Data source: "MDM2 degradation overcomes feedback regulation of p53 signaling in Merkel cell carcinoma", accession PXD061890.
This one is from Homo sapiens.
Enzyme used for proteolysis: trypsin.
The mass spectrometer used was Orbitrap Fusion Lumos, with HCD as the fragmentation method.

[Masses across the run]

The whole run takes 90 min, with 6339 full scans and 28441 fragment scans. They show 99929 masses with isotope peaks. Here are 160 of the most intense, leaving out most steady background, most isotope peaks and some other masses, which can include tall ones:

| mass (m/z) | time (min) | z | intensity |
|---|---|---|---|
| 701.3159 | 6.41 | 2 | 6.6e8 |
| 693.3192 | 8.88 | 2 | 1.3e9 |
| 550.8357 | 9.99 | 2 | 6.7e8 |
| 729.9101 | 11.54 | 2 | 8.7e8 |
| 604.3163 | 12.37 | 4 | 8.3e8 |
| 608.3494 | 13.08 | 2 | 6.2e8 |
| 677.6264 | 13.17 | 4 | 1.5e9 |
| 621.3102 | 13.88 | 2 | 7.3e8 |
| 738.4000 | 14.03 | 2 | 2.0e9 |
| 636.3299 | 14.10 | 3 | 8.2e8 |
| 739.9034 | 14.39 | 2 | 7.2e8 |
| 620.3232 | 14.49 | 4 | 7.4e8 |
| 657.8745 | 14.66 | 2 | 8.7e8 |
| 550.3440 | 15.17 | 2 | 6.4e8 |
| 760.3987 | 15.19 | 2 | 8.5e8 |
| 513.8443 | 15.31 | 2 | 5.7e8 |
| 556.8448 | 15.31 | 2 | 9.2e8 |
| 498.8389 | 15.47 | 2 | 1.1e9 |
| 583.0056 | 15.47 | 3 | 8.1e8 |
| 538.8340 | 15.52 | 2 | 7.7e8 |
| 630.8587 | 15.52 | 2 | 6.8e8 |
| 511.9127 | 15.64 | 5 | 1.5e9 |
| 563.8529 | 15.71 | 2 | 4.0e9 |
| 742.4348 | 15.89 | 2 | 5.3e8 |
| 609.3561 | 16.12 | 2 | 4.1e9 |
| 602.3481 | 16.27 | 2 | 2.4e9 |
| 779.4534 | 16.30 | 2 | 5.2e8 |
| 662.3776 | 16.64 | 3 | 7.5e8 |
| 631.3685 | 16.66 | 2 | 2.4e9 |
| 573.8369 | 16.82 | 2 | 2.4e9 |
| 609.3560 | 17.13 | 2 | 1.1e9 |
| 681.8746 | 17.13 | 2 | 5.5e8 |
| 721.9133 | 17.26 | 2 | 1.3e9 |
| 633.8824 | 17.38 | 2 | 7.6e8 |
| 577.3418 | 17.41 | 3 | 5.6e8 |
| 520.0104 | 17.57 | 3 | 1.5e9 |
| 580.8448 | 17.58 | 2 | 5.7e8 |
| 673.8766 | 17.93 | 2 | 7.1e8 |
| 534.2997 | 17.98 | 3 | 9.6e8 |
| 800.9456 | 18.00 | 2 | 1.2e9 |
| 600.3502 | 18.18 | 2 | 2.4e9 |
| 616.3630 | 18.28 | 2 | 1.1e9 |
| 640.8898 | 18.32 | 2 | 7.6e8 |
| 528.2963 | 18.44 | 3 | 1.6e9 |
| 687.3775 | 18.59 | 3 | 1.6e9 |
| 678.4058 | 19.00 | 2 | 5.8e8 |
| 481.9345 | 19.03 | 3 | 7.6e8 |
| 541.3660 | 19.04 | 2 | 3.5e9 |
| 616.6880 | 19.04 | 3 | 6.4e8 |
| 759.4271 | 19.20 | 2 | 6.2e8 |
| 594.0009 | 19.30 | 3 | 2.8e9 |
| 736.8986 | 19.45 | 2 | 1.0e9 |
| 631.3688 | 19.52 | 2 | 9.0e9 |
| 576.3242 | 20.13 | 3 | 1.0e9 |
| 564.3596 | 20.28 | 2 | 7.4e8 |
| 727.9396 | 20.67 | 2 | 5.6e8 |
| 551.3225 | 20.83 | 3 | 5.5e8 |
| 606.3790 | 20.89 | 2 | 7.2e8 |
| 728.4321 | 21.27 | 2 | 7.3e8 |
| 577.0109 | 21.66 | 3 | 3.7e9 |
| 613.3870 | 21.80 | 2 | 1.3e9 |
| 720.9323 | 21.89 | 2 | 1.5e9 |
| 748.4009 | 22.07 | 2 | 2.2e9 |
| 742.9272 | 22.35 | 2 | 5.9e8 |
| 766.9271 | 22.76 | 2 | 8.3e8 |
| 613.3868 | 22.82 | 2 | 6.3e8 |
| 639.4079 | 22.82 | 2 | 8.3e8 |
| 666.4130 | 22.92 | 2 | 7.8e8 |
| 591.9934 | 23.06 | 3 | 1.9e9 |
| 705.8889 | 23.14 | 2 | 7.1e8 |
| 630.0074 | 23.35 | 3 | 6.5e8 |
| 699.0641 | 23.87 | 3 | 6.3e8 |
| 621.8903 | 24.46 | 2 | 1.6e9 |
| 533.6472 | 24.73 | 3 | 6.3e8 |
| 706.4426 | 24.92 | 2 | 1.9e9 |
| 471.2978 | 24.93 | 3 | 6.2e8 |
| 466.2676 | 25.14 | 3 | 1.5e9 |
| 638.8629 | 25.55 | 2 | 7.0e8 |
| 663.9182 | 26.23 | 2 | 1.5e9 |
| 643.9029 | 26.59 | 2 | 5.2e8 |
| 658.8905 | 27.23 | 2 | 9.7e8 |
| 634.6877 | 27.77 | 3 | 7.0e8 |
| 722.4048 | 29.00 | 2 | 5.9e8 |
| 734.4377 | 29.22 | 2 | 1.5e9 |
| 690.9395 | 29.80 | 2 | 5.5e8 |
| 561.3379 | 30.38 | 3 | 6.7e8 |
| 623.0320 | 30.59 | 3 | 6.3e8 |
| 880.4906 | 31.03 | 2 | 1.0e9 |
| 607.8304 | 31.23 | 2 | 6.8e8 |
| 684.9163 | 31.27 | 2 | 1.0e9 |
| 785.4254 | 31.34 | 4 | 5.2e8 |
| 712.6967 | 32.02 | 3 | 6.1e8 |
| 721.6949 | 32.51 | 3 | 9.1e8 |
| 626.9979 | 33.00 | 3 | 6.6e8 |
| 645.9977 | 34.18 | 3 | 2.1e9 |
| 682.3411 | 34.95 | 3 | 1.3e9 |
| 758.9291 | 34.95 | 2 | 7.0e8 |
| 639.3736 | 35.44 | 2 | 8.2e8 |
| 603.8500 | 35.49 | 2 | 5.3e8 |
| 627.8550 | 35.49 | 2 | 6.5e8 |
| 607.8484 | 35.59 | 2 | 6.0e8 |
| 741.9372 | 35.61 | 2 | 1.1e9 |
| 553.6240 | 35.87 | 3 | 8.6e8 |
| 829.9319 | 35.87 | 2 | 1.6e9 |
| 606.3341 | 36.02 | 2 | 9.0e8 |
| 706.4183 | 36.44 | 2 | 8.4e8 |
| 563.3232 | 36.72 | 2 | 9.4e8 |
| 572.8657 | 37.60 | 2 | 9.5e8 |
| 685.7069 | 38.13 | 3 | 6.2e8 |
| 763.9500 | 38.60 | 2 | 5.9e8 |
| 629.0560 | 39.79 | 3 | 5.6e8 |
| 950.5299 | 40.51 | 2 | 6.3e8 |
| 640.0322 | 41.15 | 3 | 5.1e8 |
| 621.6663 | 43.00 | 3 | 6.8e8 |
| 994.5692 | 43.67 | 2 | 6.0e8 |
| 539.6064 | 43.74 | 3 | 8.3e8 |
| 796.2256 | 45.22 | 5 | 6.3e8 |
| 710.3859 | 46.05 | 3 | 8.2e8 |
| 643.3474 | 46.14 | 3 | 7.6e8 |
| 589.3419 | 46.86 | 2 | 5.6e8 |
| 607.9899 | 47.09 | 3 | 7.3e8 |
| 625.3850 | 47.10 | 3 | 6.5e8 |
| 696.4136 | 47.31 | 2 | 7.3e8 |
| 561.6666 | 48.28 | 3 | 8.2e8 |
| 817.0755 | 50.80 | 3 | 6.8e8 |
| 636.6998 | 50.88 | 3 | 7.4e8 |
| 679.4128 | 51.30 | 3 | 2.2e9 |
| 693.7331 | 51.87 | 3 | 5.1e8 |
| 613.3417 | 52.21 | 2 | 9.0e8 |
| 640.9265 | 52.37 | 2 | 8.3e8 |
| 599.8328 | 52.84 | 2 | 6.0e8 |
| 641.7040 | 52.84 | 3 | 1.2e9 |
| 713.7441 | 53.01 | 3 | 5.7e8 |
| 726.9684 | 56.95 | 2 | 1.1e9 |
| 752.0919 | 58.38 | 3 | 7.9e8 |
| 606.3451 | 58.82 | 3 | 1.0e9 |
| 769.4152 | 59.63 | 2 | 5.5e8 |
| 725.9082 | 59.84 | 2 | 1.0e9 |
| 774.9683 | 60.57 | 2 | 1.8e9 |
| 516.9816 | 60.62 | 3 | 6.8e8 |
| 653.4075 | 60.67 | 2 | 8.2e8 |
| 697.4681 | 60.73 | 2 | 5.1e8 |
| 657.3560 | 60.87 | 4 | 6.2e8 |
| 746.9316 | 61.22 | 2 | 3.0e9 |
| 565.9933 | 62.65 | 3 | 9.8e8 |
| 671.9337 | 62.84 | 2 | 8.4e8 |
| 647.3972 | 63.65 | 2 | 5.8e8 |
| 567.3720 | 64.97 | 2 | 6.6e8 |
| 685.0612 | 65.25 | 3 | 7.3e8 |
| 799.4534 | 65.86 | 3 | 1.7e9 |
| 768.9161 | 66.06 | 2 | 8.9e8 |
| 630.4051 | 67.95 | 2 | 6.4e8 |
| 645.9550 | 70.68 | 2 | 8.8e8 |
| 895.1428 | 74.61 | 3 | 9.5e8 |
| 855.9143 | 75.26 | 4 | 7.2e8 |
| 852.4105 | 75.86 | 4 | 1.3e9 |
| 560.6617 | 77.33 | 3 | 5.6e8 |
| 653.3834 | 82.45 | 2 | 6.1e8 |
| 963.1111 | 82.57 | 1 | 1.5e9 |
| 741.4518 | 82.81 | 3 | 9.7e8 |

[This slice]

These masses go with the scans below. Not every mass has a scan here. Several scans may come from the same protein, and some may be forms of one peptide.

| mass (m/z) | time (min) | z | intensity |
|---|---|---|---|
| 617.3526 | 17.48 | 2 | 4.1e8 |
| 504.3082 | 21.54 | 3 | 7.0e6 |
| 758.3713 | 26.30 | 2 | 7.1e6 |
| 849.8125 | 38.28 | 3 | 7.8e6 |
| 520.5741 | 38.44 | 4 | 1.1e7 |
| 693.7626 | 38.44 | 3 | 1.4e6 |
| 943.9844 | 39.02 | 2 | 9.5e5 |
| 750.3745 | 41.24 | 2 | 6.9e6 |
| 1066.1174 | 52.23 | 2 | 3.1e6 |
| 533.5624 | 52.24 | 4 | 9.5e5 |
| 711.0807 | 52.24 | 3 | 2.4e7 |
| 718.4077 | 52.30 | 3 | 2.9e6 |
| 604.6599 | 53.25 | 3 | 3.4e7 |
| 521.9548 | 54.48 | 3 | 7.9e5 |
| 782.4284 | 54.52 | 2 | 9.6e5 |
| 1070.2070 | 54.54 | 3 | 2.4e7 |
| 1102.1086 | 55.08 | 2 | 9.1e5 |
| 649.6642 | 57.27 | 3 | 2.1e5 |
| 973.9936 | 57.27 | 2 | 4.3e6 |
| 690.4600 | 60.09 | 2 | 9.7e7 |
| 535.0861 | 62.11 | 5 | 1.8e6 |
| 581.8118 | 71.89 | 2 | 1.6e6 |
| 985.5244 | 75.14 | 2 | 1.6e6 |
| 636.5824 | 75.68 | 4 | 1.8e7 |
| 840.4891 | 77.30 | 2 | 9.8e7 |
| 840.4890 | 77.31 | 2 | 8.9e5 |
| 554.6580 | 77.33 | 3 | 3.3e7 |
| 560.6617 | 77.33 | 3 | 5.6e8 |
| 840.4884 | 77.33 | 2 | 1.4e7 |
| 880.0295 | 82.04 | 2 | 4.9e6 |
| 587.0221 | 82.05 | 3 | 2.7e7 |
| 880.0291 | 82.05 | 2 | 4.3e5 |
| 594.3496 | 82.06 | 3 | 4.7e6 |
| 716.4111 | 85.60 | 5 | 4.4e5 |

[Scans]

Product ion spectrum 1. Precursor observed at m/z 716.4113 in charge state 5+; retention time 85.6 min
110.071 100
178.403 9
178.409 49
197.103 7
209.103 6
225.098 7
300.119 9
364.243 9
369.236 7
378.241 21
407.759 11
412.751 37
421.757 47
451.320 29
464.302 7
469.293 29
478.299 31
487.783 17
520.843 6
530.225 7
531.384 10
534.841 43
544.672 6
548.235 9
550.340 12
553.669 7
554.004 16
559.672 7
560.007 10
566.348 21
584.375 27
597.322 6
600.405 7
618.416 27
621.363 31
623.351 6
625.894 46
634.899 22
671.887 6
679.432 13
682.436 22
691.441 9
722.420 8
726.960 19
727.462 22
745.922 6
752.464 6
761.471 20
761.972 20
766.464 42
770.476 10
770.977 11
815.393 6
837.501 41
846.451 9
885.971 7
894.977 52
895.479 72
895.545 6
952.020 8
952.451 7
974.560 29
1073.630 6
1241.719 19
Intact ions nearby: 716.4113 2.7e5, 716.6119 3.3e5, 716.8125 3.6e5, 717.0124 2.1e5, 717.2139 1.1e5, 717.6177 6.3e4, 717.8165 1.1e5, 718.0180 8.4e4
Call: [TMTpro]-LLSHSLLVTLASHLPSDFTPAVHASLDK[TMTpro]
Match confidence: confident, 99%
Protein: Hemoglobin subunit alpha (HBA, P01966, Bos taurus) (or a close relative), a common contaminant
Fragment assignments: Imm-H = 110.071 | internal SH-CO = 197.103 | internal HA = 209.103 | internal SH = 225.098 | internal PSD = 300.119 | b4-H2O^2 = 369.236 | b4^2 = 378.241 | b5-H2O^2 = 412.751 | b5^2 = 421.757 | y1 = 451.320 | b6-H2O^2 = 469.293 | b6^2 = 478.299 | y6^2 = 487.783 | b2 = 531.384 | b7^2 = 534.841 | internal PSDFT = 548.235 | b13^3 = 559.672 | b13^3+i = 560.007 | y2 = 566.348 | b8^2 = 584.375 | b3-H2O = 600.405 | b3 = 618.416 | y9^2 = 621.363 | b9-H2O^2 = 625.894 | b9^2 = 634.899 | y10^2 = 671.887 | y3 = 679.432 | b10-H2O^2 = 682.436 | b10^2 = 691.441 | b11^2 = 726.960 | b11^2+i = 727.462 | b12-H2O^2 = 761.471 | b12-H2O^2+i = 761.972 | y4 = 766.464 | b12^2 = 770.476 | b12^2+i = 770.977 | y5 = 837.501 | y13^2 = 846.451 | y14-H2O^2 = 885.971 | y14^2 = 894.977 | y14^2+i = 895.479 | b14^2 = 895.545 | y6 = 974.560 | y7 = 1073.630 | y9 = 1241.719

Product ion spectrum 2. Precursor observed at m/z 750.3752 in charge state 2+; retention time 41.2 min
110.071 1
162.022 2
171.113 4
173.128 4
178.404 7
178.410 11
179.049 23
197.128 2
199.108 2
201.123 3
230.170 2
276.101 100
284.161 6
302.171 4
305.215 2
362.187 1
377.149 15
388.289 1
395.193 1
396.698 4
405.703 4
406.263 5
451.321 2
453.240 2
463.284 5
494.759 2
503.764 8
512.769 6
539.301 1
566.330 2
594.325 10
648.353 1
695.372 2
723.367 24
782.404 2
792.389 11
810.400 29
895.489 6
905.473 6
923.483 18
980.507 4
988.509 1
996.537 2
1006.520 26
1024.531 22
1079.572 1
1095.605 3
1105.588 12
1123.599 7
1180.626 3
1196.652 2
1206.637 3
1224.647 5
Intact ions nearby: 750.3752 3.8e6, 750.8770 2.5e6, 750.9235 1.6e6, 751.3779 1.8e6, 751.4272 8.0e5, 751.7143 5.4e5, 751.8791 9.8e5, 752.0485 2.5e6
Call: [TMTpro]-TGMESLTVTPC[Carbamidomethyl]
Match confidence: confident, 99%
Protein: Pre-mRNA-splicing factor ATP-dependent RNA helicase DHX16 (DHX16, O60231)
Fragment assignments: internal TP-CO = 171.113 | internal SL-CO = 173.128 | y1 = 179.049 | internal TP = 199.108 | internal SL = 201.123 | y2 = 276.101 | internal SLT-H2O = 284.161 | internal SLT = 302.171 | tag ion = 305.215 | y3 = 377.149 | b1 = 406.263 | b2 = 463.284 | a3 = 566.330 | b3 = 594.325 | a4 = 695.372 | b4 = 723.367 | a5 = 782.404 | b5-H2O = 792.389 | b5 = 810.400 | a6 = 895.489 | b6-H2O = 905.473 | b6 = 923.483 | a7 = 996.537 | b7-H2O = 1006.520 | b7 = 1024.531 | a8 = 1095.605 | b8-H2O = 1105.588 | b8 = 1123.599 | a9 = 1196.652 | b9-H2O = 1206.637 | b9 = 1224.647

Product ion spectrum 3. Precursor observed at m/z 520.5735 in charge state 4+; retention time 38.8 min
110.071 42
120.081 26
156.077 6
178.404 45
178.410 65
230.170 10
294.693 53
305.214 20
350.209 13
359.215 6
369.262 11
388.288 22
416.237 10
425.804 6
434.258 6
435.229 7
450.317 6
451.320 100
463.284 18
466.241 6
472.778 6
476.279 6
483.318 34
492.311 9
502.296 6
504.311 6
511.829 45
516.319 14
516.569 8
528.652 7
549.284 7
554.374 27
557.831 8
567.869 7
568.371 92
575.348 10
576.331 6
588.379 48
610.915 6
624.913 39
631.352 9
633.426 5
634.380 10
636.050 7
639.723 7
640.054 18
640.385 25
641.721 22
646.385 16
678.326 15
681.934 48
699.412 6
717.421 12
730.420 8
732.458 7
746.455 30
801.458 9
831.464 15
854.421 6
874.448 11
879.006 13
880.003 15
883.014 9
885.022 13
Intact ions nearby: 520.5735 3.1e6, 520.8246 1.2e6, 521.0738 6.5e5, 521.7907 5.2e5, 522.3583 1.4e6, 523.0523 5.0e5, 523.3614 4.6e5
Call: [TMTpro]-K[TMTpro]IDGLLNEHK[TMTpro]
Match confidence: confident, 99%
Protein: Proline-rich protein 12 (PRR12, Q9ULL5)
Fragment assignments: Imm-H = 110.071 | y2^2 = 294.693 | tag ion = 305.214 | y3-H2O^2 = 350.209 | y3^2 = 359.215 | b1^2 = 369.262 | y4^2 = 416.237 | b2^2 = 425.804 | y1 = 451.320 | y5^2 = 472.778 | b3^2 = 483.318 | b4^2 = 511.829 | p-NH3^4 = 516.319 | p-NH3^4+i = 516.569 | y7^2 = 557.831 | b5^2 = 568.371 | y2 = 588.379 | b6^2 = 624.913 | b7^2 = 681.934 | y3-H2O = 699.412 | y3 = 717.421 | b8^2 = 746.455 | y4 = 831.464

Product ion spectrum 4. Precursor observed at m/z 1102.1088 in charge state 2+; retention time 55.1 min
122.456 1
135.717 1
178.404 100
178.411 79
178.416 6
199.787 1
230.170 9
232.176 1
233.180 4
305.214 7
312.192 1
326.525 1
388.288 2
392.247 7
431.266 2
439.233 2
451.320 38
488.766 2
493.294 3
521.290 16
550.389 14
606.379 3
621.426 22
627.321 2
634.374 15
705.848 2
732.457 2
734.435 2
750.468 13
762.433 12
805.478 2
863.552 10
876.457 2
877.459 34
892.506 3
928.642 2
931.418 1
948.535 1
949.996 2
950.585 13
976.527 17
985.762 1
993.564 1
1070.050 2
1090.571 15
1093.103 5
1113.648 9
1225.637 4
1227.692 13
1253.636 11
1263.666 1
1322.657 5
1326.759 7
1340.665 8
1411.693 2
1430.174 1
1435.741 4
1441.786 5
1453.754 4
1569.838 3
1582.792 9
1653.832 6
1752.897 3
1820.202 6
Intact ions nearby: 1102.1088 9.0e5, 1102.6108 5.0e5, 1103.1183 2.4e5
Call: [TMTpro]-SEIQDVNYSLEAVK[TMTpro]
Match confidence: confident, 99%
Protein: E3 ubiquitin-protein ligase TRIM4 (TRIM4, Q9C037)
Fragment assignments: tag ion = 305.214 | b1 = 392.247 | y1 = 451.320 | a2 = 493.294 | b2 = 521.290 | y2 = 550.389 | a3 = 606.379 | y3 = 621.426 | b3 = 634.374 | y4-H2O = 732.457 | a4 = 734.435 | y4 = 750.468 | b4 = 762.433 | y5 = 863.552 | b5 = 877.459 | a6 = 948.535 | y6 = 950.585 | b6 = 976.527 | b7 = 1090.571 | p-H2O^2 = 1093.103 | y7 = 1113.648 | a8 = 1225.637 | y8 = 1227.692 | b8 = 1253.636 | b9-H2O = 1322.657 | y9 = 1326.759 | b9 = 1340.665 | b10-H2O = 1435.741 | y10 = 1441.786 | b10 = 1453.754 | y11 = 1569.838 | b11 = 1582.792 | b12 = 1653.832 | b13 = 1752.897

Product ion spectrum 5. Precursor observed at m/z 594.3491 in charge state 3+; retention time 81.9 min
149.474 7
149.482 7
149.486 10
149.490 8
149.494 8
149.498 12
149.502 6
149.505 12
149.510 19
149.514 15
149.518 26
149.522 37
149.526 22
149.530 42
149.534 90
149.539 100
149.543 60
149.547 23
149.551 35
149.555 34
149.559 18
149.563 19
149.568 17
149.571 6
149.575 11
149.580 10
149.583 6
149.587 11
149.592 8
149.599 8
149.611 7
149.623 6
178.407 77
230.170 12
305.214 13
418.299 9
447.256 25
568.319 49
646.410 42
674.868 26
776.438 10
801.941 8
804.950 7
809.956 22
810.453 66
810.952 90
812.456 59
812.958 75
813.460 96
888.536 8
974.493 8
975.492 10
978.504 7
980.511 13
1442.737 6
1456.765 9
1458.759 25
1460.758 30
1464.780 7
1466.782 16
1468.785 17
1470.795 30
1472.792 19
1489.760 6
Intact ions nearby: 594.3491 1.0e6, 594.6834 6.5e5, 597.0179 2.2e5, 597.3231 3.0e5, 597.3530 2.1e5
Call: unidentified

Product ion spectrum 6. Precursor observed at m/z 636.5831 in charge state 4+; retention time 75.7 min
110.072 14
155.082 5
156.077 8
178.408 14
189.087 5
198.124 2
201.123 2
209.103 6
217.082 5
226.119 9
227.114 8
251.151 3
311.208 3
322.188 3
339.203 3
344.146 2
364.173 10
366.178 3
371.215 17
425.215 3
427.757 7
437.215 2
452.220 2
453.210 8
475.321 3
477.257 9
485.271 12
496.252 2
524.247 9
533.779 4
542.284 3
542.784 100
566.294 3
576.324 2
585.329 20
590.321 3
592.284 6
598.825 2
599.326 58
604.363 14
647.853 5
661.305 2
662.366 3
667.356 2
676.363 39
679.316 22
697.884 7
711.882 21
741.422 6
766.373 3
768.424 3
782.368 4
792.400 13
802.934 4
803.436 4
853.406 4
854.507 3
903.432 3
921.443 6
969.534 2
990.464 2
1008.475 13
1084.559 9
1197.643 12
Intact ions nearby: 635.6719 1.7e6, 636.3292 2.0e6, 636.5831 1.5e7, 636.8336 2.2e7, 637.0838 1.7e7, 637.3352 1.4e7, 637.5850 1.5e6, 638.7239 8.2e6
Call: [TMTpro]-AVEHLDDLPGALSELSDLHAH
Match confidence: confident, 99%
Protein: Hemoglobin subunit alpha (HBA, P01966, Bos taurus) (or a close relative), a common contaminant
Fragment assignments: Imm-H = 110.072 | internal PG = 155.082 | y1 = 156.077 | internal SE-CO = 189.087 | internal LS = 201.123 | y2-H2O = 209.103 | internal SE = 217.082 | internal PGA = 226.119 | y2 = 227.114 | internal HL = 251.151 | internal LHA = 322.188 | internal LPGA = 339.203 | internal LDD = 344.146 | y3 = 364.173 | internal VEH = 366.178 | b4^2 = 371.215 | b5^2 = 427.757 | internal DLHA = 437.215 | y8-H2O^2 = 452.220 | internal SDLH = 453.210 | b2 = 475.321 | y4 = 477.257 | b6^2 = 485.271 | b7-H2O^2 = 533.779 | b7^2 = 542.784 | b8-H2O^2 = 590.321 | y5 = 592.284 | b8^2 = 599.326 | b3 = 604.363 | b9^2 = 647.853 | y6-H2O = 661.305 | b10-H2O^2 = 667.356 | b10^2 = 676.363 | y6 = 679.316 | b11^2 = 711.882 | b4 = 741.422 | b12^2 = 768.424 | y7 = 792.400 | b13-H2O^2 = 802.934 | b13-H2O^2+i = 803.436 | b5 = 854.507 | y8-H2O = 903.432 | y8 = 921.443 | b6 = 969.534 | y9-H2O = 990.464 | y9 = 1008.475 | b7 = 1084.559 | b8 = 1197.643

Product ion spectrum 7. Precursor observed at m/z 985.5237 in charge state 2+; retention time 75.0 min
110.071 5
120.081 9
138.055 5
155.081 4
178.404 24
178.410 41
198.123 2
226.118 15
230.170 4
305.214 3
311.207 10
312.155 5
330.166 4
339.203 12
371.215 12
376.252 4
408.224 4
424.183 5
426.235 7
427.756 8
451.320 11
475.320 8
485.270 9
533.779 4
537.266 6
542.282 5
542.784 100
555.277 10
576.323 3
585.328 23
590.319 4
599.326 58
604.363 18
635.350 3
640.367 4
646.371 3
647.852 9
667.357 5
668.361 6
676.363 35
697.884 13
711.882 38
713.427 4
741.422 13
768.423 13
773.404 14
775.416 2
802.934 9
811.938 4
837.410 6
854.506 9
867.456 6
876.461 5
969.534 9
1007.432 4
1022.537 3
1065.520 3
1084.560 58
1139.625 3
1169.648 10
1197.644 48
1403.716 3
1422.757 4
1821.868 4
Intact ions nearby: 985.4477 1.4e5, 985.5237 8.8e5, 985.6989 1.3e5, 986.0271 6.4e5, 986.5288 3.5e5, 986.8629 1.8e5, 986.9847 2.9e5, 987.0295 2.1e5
Compared with scan 6, the neutral mass is about 573.27 Da lighter. The peaks in common include that scan's b5, b6, b7, b8, b8^2, b9^2, b11^2 and b12^2.
Call: [TMTpro]-AVEHLDDLPGALSELS
Match confidence: confident, 99%
Protein: Hemoglobin subunit alpha (HBA, P01966, Bos taurus) (or a close relative), a common contaminant
Fragment assignments: Imm-H = 110.071 | internal PG = 155.081 | internal PGA = 226.118 | tag ion = 305.214 | y3-H2O = 330.166 | internal LPGA = 339.203 | b1 = 376.252 | internal PGALS = 426.235 | b2 = 475.320 | internal PGALSE = 555.277 | b8-H2O^2 = 590.319 | b8^2 = 599.326 | b3 = 604.363 | b9^2 = 647.852 | b10-H2O^2 = 667.357 | b11^2 = 711.882 | a4 = 713.427 | b4 = 741.422 | b12^2 = 768.423 | y8 = 773.404 | b13-H2O^2 = 802.934 | b13^2 = 811.938 | b5 = 854.506 | b14-H2O^2 = 867.456 | b14^2 = 876.461 | b6 = 969.534 | b7 = 1084.560 | a8 = 1169.648 | b8 = 1197.644 | b11 = 1422.757

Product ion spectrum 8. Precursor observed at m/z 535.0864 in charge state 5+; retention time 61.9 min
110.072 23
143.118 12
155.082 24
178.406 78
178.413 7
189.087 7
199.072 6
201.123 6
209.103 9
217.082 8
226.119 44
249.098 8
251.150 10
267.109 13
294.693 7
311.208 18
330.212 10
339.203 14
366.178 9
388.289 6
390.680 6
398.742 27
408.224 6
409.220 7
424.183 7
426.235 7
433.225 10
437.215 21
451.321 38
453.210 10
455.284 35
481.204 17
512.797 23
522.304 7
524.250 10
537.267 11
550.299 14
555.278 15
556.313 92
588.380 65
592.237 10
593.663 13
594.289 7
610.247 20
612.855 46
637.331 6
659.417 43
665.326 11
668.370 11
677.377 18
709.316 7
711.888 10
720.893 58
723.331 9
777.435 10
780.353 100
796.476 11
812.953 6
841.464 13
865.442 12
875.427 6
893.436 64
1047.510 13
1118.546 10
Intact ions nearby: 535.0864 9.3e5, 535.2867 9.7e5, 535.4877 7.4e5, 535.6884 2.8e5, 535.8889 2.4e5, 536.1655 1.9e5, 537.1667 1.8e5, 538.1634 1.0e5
Call: AVEHLDDLPGALSELSDLHAHK[TMTpro]
Match confidence: confident, 99%
Protein: Hemoglobin subunit alpha (HBA, P01966, Bos taurus) (or a close relative), a common contaminant
Fragment assignments: Imm-H = 110.072 | a2 = 143.118 | internal PG = 155.082 | internal SE-CO = 189.087 | internal SE-H2O = 199.072 | internal LS = 201.123 | internal HA = 209.103 | internal SE = 217.082 | internal PGA = 226.119 | internal EH-H2O = 249.098 | internal HL = 251.150 | internal EH = 267.109 | y2^2 = 294.693 | y3^2 = 330.212 | internal LPGA = 339.203 | internal VEH = 366.178 | b7^2 = 390.680 | y4^2 = 398.742 | a4 = 409.220 | internal PGALS = 426.235 | b4 = 437.215 | y1 = 451.321 | internal SDLH = 453.210 | y5^2 = 455.284 | internal HLDD = 481.204 | y6^2 = 512.797 | a5 = 522.304 | b5 = 550.299 | internal PGALSE = 555.278 | y7^2 = 556.313 | y2 = 588.380 | y14^3 = 593.663 | y8^2 = 612.855 | a6 = 637.331 | y3 = 659.417 | b6 = 665.326 | y9-H2O^2 = 668.370 | y9^2 = 677.377 | y10-H2O^2 = 711.888 | y10^2 = 720.893 | y11^2 = 777.435 | b7 = 780.353 | y4 = 796.476 | y12^2 = 812.953 | y13^2 = 841.464 | a8 = 865.442 | b8-H2O = 875.427 | b8 = 893.436 | b10 = 1047.510 | b11 = 1118.546

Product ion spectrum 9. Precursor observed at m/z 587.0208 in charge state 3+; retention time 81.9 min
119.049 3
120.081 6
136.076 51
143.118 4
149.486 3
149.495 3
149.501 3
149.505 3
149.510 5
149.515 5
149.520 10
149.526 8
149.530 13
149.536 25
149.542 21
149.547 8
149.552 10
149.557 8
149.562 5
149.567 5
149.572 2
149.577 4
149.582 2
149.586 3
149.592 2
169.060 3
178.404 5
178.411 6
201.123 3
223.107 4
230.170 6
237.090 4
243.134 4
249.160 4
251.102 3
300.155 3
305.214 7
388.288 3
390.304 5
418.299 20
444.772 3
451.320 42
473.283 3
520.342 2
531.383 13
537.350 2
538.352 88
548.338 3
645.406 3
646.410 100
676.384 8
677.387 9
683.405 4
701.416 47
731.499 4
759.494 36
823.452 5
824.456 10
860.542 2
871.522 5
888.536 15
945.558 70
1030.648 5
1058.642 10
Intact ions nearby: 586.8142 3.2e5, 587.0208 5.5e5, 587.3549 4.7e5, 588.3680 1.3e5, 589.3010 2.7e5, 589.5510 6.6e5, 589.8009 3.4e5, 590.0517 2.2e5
Call: [TMTpro]-LLDIEGLYSK[TMTpro]
Match confidence: confident, 99%
Protein: Nuclear pore complex protein Nup205 (NUP205, Q92621)
Fragment assignments: Imm-Y = 136.076 | internal YS-CO = 223.107 | internal IE = 243.134 | internal YS = 251.102 | internal IEG = 300.155 | tag ion = 305.214 | a1 = 390.304 | b1 = 418.299 | y1 = 451.320 | y2-H2O = 520.342 | b2 = 531.383 | y2 = 538.352 | b3 = 646.410 | y3-H2O = 683.405 | y3 = 701.416 | a4 = 731.499 | b4 = 759.494 | a5 = 860.542 | y5 = 871.522 | b5 = 888.536 | b6 = 945.558 | a7 = 1030.648 | b7 = 1058.642

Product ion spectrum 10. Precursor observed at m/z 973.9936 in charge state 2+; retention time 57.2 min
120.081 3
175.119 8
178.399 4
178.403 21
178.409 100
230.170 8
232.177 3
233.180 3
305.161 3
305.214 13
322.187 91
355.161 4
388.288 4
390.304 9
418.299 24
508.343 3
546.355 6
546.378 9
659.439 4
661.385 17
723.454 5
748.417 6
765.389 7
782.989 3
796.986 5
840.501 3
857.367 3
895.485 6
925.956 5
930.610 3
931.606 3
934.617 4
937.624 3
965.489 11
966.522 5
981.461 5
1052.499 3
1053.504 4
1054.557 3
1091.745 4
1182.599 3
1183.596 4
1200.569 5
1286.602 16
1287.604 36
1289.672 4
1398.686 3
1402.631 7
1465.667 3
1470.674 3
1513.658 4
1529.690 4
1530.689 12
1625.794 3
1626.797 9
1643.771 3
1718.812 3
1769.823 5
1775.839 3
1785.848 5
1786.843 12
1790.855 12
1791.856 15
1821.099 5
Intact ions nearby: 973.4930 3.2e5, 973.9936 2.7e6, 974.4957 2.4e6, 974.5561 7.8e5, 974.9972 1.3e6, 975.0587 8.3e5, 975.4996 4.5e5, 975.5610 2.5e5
Call: [TMTpro]-LQDSFASETNLDFR
Match confidence: confident, 99%
Protein: Nuclear pore complex protein Nup205 (NUP205, Q92621)
Fragment assignments: Imm-F = 120.081 | y1 = 175.119 | y2-NH3 = 305.161 | tag ion = 305.214 | y2 = 322.187 | a1 = 390.304 | b1 = 418.299 | b2 = 546.355 | b3 = 661.385 | b4 = 748.417 | y6 = 765.389 | b5 = 895.485 | b6 = 966.522 | y8 = 981.461 | y9 = 1052.499 | b8 = 1182.599 | b8+i = 1183.596 | y11 = 1286.602 | y13 = 1529.690 | b12 = 1625.794

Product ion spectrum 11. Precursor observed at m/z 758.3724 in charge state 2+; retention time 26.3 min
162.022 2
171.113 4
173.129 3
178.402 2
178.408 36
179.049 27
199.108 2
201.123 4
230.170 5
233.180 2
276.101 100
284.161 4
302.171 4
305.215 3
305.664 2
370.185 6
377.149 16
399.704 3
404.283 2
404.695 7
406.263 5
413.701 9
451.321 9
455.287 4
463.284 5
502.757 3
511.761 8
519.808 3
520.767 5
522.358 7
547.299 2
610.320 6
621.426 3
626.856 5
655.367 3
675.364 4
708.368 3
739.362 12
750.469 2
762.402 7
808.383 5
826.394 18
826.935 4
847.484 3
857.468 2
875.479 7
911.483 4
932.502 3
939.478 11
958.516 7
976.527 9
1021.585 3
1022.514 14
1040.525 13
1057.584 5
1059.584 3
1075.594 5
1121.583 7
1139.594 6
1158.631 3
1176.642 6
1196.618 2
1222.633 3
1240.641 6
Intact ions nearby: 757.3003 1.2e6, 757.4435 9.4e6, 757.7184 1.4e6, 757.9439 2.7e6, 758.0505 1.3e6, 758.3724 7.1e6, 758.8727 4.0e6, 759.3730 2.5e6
Relative to scan 2, this peptide measures about 15.99 Da heavier. Recurring here: that scan's b1, b2, y1, y2 and y3. Moved by the same mass: that scan's b3 to 610.320, b4 to 739.362, b5 to 826.394, b6 to 939.478, b7 to 1040.525.
Call: [TMTpro]-TGM[Oxidation]ESLTVTPC[Carbamidomethyl]
Match confidence: confident, 99%
Protein: Pre-mRNA-splicing factor ATP-dependent RNA helicase DHX16 (DHX16, O60231)
Fragment assignments: internal TP-CO = 171.113 | internal SL-CO = 173.129 | y1 = 179.049 | internal TP = 199.108 | internal SL = 201.123 | y2 = 276.101 | internal SLT-H2O = 284.161 | internal SLT = 302.171 | tag ion = 305.215 | y3 = 377.149 | b1 = 406.263 | b2 = 463.284 | b3 = 610.320 | b4-CH4SO = 675.364 | b4 = 739.362 | b5-H2O = 808.383 | b5 = 826.394 | b6-CH4SO = 875.479 | a6 = 911.483 | b6 = 939.478 | b7-CH4SO = 976.527 | b7-H2O = 1022.514 | b7 = 1040.525 | b8-CH4SO = 1075.594 | b8-H2O = 1121.583 | b8 = 1139.594 | b9-CH4SO = 1176.642 | b9-H2O = 1222.633 | b9 = 1240.641

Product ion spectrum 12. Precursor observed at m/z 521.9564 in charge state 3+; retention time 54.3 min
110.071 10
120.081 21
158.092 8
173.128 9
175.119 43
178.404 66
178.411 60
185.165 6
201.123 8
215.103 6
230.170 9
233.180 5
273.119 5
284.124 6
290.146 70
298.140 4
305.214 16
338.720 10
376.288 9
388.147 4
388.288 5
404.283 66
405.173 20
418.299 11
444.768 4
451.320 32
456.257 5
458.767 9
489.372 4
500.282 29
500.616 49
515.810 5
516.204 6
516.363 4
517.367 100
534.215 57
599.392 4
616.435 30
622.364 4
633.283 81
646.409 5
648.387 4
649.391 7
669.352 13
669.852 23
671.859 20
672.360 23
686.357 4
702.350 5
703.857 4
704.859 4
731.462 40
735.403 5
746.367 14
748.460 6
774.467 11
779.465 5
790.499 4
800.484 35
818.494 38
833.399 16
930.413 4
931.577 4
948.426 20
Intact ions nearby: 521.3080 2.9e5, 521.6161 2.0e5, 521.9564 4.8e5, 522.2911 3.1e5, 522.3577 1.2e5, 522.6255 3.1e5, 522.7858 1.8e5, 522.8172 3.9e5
Call: [TMTpro]-VLVDSLVEDDR
Match confidence: confident, 99%
Protein: Nuclear pore complex protein Nup205 (NUP205, Q92621)
Fragment assignments: y1-NH3 = 158.092 | internal SL-CO = 173.128 | y1 = 175.119 | internal SL = 201.123 | internal VD = 215.103 | y2-NH3 = 273.119 | y2 = 290.146 | tag ion = 305.214 | a1 = 376.288 | y3-NH3 = 388.147 | b1 = 404.283 | y3 = 405.173 | a2 = 489.372 | y4-H2O = 516.204 | b2 = 517.367 | y4 = 534.215 | b3 = 616.435 | y5 = 633.283 | b4 = 731.462 | y6 = 746.367 | a5 = 790.499 | b5-H2O = 800.484 | b5 = 818.494 | y7 = 833.399 | y8-H2O = 930.413 | b6 = 931.577 | y8 = 948.426

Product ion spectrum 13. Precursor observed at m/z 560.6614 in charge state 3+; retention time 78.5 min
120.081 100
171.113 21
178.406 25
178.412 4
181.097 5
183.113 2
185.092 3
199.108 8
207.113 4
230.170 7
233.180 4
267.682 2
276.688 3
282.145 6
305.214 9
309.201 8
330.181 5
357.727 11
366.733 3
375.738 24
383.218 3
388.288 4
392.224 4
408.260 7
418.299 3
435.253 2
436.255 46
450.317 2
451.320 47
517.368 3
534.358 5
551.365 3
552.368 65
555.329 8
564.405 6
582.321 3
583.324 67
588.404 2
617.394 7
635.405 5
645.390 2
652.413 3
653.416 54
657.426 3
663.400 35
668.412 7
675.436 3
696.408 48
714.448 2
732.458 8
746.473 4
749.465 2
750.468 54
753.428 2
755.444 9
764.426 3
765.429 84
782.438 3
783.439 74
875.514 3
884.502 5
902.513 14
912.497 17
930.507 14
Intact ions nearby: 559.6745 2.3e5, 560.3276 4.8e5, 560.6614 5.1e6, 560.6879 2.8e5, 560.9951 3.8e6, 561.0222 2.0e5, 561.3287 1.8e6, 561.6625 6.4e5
Call: [TMTpro]-MFLSFPTTK[TMTpro]
Match confidence: confident, 99%
Protein: Hemoglobin subunit alpha (HBA, P01966, Bos taurus) (or a close relative), a common contaminant
Fragment assignments: Imm-F = 120.081 | internal PT-CO = 171.113 | internal PT-H2O = 181.097 | internal PT = 199.108 | y2-H2O^2 = 267.682 | y2^2 = 276.688 | tag ion = 305.214 | y4-H2O^2 = 366.733 | y4^2 = 375.738 | a1 = 408.260 | b1 = 436.255 | y1 = 451.320 | y2-H2O = 534.358 | y2 = 552.368 | a2 = 555.329 | b2 = 583.324 | y3-H2O = 635.405 | y3 = 653.416 | a3 = 668.412 | b3 = 696.408 | y4-H2O = 732.458 | y4 = 750.468 | a4 = 755.444 | b4-H2O = 765.429 | b4 = 783.439 | a5 = 902.513 | b5-H2O = 912.497 | b5 = 930.507

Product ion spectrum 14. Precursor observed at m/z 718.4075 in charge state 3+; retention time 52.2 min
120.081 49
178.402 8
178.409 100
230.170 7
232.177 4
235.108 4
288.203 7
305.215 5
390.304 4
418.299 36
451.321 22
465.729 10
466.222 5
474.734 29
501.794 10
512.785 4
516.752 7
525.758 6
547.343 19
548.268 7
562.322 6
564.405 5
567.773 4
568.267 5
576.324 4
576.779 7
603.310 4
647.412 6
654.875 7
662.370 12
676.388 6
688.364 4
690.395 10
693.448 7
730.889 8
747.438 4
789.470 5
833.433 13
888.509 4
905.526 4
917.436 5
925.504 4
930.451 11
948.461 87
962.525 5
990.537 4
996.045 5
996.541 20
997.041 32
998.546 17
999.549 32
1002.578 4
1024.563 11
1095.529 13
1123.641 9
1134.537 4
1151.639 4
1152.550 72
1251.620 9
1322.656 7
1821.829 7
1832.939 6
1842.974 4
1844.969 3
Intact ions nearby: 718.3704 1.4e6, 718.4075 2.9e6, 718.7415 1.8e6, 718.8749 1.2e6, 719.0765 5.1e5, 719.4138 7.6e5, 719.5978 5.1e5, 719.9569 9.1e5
Call: [TMTpro]-LQNVEQLPPDEIK[TMTpro] with a sodium ion in place of a proton (+21.982 Da); the site is not settled
Match confidence: tentative, 40%
Protein: Nuclear pore complex protein Nup205 (NUP205, Q92621), if the peptide is right
Fragment assignments: tag ion = 305.215 | a1 = 390.304 | b1 = 418.299 | y1 = 451.321 | y6^2 = 501.794 | y2 = 564.405 | y3 = 693.448 | y5-NH3 = 888.509 | y5 = 905.526 | y6 = 1002.578 | a7 = 1123.641 | b7 = 1151.639

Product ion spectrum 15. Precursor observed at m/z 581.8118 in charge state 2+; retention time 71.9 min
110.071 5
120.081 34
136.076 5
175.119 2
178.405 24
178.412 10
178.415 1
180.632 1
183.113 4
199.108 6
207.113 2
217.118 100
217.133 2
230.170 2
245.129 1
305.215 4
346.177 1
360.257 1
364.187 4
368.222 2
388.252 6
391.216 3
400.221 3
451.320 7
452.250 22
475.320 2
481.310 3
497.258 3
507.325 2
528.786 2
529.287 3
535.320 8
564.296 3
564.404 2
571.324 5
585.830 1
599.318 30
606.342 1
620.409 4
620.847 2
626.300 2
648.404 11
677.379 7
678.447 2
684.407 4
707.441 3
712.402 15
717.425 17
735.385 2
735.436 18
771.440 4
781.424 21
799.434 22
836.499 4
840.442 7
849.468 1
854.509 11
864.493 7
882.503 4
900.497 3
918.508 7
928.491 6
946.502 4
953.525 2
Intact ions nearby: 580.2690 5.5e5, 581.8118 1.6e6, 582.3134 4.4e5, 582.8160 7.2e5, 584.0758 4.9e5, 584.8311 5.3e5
Call: [TMTpro]-M[Oxidation]FLSFPT
Match confidence: confident, 98%
Protein: Hemoglobin subunit alpha (HBA, P01966, Bos taurus) (or a close relative), a common contaminant
Fragment assignments: Imm-F = 120.081 | y2-H2O = 199.108 | y2 = 217.118 | internal FP-CO = 217.133 | internal FP = 245.129 | tag ion = 305.215 | y3-H2O = 346.177 | y3 = 364.187 | b1 = 452.250 | b2-CH4SO = 535.320 | a2 = 571.324 | b2 = 599.318 | b3-CH4SO = 648.404 | a3 = 684.407 | b3 = 712.402 | b4-CH4SO = 735.436 | a4 = 771.440 | b4-H2O = 781.424 | b4 = 799.434 | b5-CH4SO = 882.503 | a5 = 918.508 | b5-H2O = 928.491 | b5 = 946.502

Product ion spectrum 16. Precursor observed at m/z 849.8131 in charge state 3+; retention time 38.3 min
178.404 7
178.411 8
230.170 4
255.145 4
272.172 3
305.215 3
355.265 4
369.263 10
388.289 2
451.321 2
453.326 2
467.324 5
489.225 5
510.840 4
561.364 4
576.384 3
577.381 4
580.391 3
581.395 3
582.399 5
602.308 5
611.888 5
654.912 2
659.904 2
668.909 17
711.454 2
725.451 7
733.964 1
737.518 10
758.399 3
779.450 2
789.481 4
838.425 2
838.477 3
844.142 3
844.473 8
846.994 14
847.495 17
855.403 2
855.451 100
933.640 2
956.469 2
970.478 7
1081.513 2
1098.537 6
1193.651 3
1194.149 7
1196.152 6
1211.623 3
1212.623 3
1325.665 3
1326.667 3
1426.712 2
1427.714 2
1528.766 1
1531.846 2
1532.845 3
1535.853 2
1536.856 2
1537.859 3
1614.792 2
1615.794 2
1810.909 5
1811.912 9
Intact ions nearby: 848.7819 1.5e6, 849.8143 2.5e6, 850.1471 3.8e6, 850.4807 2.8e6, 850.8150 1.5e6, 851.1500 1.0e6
Call: [TMTpro]-K[TMTpro]PVSTTNLQDPGVLGC[Carbamidomethyl]PR
Match confidence: confident, 99%
Protein: Nuclear pore complex protein Nup205 (NUP205, Q92621)
Fragment assignments: y2-NH3 = 255.145 | y2 = 272.172 | tag ion = 305.215 | b1^2 = 369.263 | b3^2 = 467.324 | y4 = 489.225 | b4^2 = 510.840 | b5^2 = 561.364 | y5 = 602.308 | b6^2 = 611.888 | b7-H2O^2 = 659.904 | b7^2 = 668.909 | b8^2 = 725.451 | b1 = 737.518 | y7 = 758.399 | b9^2 = 789.481 | y8-NH3 = 838.425 | b10-NH3^2 = 838.477 | p-NH3^3 = 844.142 | p-NH3^3+i = 844.473 | b10^2 = 846.994 | b10^2+i = 847.495 | y8 = 855.451 | b3 = 933.640 | y9 = 970.478 | y10-NH3 = 1081.513 | y10 = 1098.537 | y11 = 1211.623 | y11+i = 1212.623 | y12 = 1325.665 | y12+i = 1326.667 | y13 = 1426.712 | y13+i = 1427.714 | y15 = 1614.792 | y15+i = 1615.794 | y17 = 1810.909 | y17+i = 1811.912

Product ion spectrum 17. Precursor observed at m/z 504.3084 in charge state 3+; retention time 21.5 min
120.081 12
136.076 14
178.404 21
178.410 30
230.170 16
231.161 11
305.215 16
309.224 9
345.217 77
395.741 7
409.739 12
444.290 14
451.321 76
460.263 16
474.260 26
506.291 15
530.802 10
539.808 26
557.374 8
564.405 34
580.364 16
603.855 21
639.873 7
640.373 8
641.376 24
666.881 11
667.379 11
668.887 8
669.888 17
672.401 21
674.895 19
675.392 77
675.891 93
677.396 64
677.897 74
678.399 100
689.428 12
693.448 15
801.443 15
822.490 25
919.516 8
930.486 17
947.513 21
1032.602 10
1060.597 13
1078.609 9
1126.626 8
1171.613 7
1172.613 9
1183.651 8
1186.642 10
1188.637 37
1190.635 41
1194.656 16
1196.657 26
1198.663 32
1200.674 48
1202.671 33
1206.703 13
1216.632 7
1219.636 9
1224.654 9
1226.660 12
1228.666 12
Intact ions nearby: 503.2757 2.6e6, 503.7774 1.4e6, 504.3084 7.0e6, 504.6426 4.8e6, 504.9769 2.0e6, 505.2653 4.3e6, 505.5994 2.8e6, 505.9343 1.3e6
Call: [TMTpro]-RLDEELK[TMTpro]
Match confidence: confident, 98%
Protein: Proline-rich protein 12 (PRR12, Q9ULL5) (or a close relative)
Fragment assignments: b1^2 = 231.161 | tag ion = 305.215 | b3^2 = 345.217 | b4^2 = 409.739 | y1 = 451.321 | b5^2 = 474.260 | b6^2 = 530.802 | b2-NH3 = 557.374 | y2 = 564.405 | b3-NH3 = 672.401 | b3 = 689.428 | y3 = 693.448 | b4-NH3 = 801.443 | y4 = 822.490 | a5 = 919.516 | b5-NH3 = 930.486 | b5 = 947.513 | a6 = 1032.602 | b6 = 1060.597

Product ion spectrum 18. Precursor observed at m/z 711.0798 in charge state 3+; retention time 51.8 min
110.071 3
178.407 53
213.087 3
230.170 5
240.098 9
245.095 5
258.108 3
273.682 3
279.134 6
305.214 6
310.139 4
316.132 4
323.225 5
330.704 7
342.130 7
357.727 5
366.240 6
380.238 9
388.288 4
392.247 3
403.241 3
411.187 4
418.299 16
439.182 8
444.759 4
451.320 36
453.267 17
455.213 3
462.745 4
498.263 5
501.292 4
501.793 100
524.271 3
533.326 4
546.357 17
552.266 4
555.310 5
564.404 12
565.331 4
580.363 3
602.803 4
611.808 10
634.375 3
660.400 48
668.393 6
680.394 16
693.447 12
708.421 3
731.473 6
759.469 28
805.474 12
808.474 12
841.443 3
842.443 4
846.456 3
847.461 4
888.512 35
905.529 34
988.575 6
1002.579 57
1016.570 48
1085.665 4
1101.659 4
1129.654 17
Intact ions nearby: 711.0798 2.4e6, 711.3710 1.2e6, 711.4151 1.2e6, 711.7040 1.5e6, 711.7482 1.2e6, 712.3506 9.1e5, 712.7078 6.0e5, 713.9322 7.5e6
Call: [TMTpro]-LQNVEQLPPDEIK[TMTpro]
Match confidence: confident, 99%
Protein: Nuclear pore complex protein Nup205 (NUP205, Q92621)
Fragment assignments: internal PD = 213.087 | internal EQ-H2O = 240.098 | internal EQ = 258.108 | tag ion = 305.214 | internal PPD = 310.139 | internal PDE = 342.130 | b1 = 418.299 | internal PPDE = 439.182 | y5-NH3^2 = 444.759 | y1 = 451.320 | y5^2 = 453.267 | internal PDEI = 455.213 | y6^2 = 501.793 | b2 = 546.357 | internal PPDEI = 552.266 | y2 = 564.404 | b3 = 660.400 | y3 = 693.447 | a4 = 731.473 | b4 = 759.469 | y4 = 808.474 | b5 = 888.512 | y5 = 905.529 | a6 = 988.575 | y6 = 1002.579 | b6 = 1016.570 | a7 = 1101.659 | b7 = 1129.654

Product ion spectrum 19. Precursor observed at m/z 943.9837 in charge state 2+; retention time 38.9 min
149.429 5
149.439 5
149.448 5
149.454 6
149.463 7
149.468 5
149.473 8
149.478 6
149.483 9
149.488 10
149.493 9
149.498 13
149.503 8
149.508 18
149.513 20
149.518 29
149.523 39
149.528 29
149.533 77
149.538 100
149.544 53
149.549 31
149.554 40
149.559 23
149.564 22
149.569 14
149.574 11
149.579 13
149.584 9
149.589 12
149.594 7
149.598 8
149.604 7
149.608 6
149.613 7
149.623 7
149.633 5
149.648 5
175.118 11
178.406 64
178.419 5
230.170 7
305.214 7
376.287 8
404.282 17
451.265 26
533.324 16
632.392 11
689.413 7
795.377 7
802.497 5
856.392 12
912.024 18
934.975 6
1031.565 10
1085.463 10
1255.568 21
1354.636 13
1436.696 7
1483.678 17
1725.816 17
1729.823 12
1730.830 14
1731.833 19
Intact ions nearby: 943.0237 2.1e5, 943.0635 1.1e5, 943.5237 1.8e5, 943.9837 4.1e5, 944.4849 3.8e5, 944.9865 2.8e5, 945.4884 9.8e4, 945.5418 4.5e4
Call: [TMTpro]-VEVGLSSC[Carbamidomethyl]QGDYIR
Match confidence: confident, 99%
Protein: Pre-mRNA-splicing factor ATP-dependent RNA helicase DHX16 (DHX16, O60231)
Fragment assignments: y1 = 175.118 | tag ion = 305.214 | a1 = 376.287 | b1 = 404.282 | y3 = 451.265 | b2 = 533.324 | b3 = 632.392 | b4 = 689.413 | b5 = 802.497 | p-H2O^2 = 934.975 | y9 = 1085.463 | y11 = 1255.568 | y12 = 1354.636 | b11 = 1436.696 | y13 = 1483.678

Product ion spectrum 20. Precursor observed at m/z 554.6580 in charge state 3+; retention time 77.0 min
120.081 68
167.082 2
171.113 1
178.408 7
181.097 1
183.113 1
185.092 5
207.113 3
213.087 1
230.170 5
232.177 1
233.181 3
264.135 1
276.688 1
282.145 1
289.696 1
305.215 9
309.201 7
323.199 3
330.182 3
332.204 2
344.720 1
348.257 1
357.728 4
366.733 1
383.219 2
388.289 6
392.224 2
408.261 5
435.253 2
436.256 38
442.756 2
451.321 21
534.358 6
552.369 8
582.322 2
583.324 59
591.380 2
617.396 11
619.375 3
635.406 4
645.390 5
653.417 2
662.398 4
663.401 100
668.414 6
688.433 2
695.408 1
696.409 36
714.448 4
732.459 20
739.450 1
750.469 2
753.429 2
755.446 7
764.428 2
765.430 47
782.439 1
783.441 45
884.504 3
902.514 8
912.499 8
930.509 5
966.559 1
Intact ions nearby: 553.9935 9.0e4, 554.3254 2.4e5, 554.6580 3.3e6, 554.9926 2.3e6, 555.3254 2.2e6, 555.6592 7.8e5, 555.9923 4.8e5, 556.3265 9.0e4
Against scan 13, this peptide measures about 18.01 Da lighter. Shared peaks include scan 13's b1, b2, b3, b4, b5, y1, y2 and y2^2. Moved by the same mass, divided by the ion's charge: scan 13's y3 to 635.406, y4 to 732.459, y4^2 to 366.733.
Call: [TMTpro]-MFLSFPT[Dehydrated]TK[TMTpro]
Match confidence: fairly confident, 85%
Protein: Hemoglobin subunit alpha (HBA, P01966, Bos taurus) (or a close relative), a common contaminant
Fragment assignments: Imm-F = 120.081 | internal T[Dehydrated]T-H2O = 167.082 | internal PT[Dehydrated] = 181.097 | internal T[Dehydrated]T = 185.092 | internal PT[Dehydrated]T-H2O = 264.135 | y2^2 = 276.688 | internal PT[Dehydrated]T = 282.145 | tag ion = 305.215 | y3-H2O^2 = 309.201 | y4-H2O^2 = 357.728 | y4^2 = 366.733 | a1 = 408.261 | b1 = 436.256 | y1 = 451.321 | y2-H2O = 534.358 | y2 = 552.369 | b2 = 583.324 | y3-H2O = 617.396 | y3 = 635.406 | a3 = 668.414 | b3 = 696.409 | y4-H2O = 714.448 | y4 = 732.459 | a4 = 755.446 | b4-H2O = 765.430 | b4 = 783.441 | a5 = 902.514 | b5-H2O = 912.499 | b5 = 930.509 | y6 = 966.559

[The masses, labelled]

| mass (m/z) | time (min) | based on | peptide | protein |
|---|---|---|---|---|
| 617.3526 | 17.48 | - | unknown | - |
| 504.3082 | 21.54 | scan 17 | [TMTpro]-RLDEELK[TMTpro] | PRR12 (or a close relative) |
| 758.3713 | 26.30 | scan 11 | [TMTpro]-TGM[Oxidation]ESLTVTPC[Carbamidomethyl] | DHX16 |
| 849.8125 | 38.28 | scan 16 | [TMTpro]-K[TMTpro]PVSTTNLQDPGVLGC[Carbamidomethyl]PR | NUP205 |
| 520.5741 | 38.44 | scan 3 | [TMTpro]-K[TMTpro]IDGLLNEHK[TMTpro] | PRR12 |
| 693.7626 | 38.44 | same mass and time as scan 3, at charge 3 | [TMTpro]-K[TMTpro]IDGLLNEHK[TMTpro] | PRR12 |
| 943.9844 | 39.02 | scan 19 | [TMTpro]-VEVGLSSC[Carbamidomethyl]QGDYIR | DHX16 |
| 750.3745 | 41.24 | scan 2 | [TMTpro]-TGMESLTVTPC[Carbamidomethyl] | DHX16 |
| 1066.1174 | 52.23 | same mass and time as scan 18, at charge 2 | [TMTpro]-LQNVEQLPPDEIK[TMTpro] | NUP205 |
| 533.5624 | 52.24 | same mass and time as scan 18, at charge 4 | [TMTpro]-LQNVEQLPPDEIK[TMTpro] | NUP205 |
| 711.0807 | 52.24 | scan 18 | [TMTpro]-LQNVEQLPPDEIK[TMTpro] | NUP205 |
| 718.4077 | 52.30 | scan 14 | [TMTpro]-LQNVEQLPPDEIK[TMTpro] + a sodium ion in place of a proton (+21.982 Da) (site open) (only a guess) | NUP205, if the peptide is right |
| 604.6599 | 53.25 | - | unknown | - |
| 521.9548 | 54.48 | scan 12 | [TMTpro]-VLVDSLVEDDR | NUP205 |
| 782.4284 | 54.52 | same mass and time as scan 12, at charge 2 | [TMTpro]-VLVDSLVEDDR | NUP205 |
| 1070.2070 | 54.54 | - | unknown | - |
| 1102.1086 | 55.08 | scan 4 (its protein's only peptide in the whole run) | [TMTpro]-SEIQDVNYSLEAVK[TMTpro] | TRIM4 (rests on one peptide) |
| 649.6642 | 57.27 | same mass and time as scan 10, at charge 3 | [TMTpro]-LQDSFASETNLDFR | NUP205 |
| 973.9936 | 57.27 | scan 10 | [TMTpro]-LQDSFASETNLDFR | NUP205 |
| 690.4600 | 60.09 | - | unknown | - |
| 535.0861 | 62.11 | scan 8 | AVEHLDDLPGALSELSDLHAHK[TMTpro] | HBA of Bos taurus (or a close relative), a contaminant |
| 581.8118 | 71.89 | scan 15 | [TMTpro]-M[Oxidation]FLSFPT | HBA of Bos taurus (or a close relative), a contaminant |
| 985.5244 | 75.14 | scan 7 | [TMTpro]-AVEHLDDLPGALSELS | HBA of Bos taurus (or a close relative), a contaminant |
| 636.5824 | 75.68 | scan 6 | [TMTpro]-AVEHLDDLPGALSELSDLHAH | HBA of Bos taurus (or a close relative), a contaminant |
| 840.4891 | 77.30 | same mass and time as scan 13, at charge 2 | [TMTpro]-MFLSFPTTK[TMTpro] | HBA of Bos taurus (or a close relative), a contaminant |
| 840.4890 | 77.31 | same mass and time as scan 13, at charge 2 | [TMTpro]-MFLSFPTTK[TMTpro] | HBA of Bos taurus (or a close relative), a contaminant |
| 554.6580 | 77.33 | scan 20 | [TMTpro]-MFLSFPT[Dehydrated]TK[TMTpro] | HBA of Bos taurus (or a close relative), a contaminant |
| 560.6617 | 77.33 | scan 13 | [TMTpro]-MFLSFPTTK[TMTpro] | HBA of Bos taurus (or a close relative), a contaminant |
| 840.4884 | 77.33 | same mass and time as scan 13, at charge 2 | [TMTpro]-MFLSFPTTK[TMTpro] | HBA of Bos taurus (or a close relative), a contaminant |
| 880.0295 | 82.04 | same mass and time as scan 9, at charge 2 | [TMTpro]-LLDIEGLYSK[TMTpro] | NUP205 |
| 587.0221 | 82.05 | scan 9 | [TMTpro]-LLDIEGLYSK[TMTpro] | NUP205 |
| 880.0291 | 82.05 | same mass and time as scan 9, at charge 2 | [TMTpro]-LLDIEGLYSK[TMTpro] | NUP205 |
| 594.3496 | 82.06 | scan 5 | unknown | - |
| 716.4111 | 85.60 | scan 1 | [TMTpro]-LLSHSLLVTLASHLPSDFTPAVHASLDK[TMTpro] | HBA of Bos taurus (or a close relative), a contaminant |

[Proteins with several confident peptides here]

- Scans 1, 6, 7, 8, 13, 15 and 20: 6 peptides of Hemoglobin subunit alpha (HBA, P01966, Bos taurus), a common contaminant. These scans cover residues 33-41, 70-91 and 101-128 of its 142 residues.
- Scans 2, 11 and 19: 2 peptides of Pre-mRNA-splicing factor ATP-dependent RNA helicase DHX16 (DHX16, O60231). These scans cover residues 704-714 and 925-938 of its 1041 residues.
- Scans 3 and 17: 2 peptides of Proline-rich protein 12 (PRR12, Q9ULL5). These scans cover residues 1365-1371 and 1884-1893 of its 2036 residues. 1 of the peptides could also come from a close relative.
- Scans 9, 10, 12, 16 and 18: 5 peptides of Nuclear pore complex protein Nup205 (NUP205, Q92621). These scans cover residues 1013-1030, 1524-1534, 1840-1852, 1936-1949 and 1979-1988 of its 2012 residues. Scan 14 may belong here too.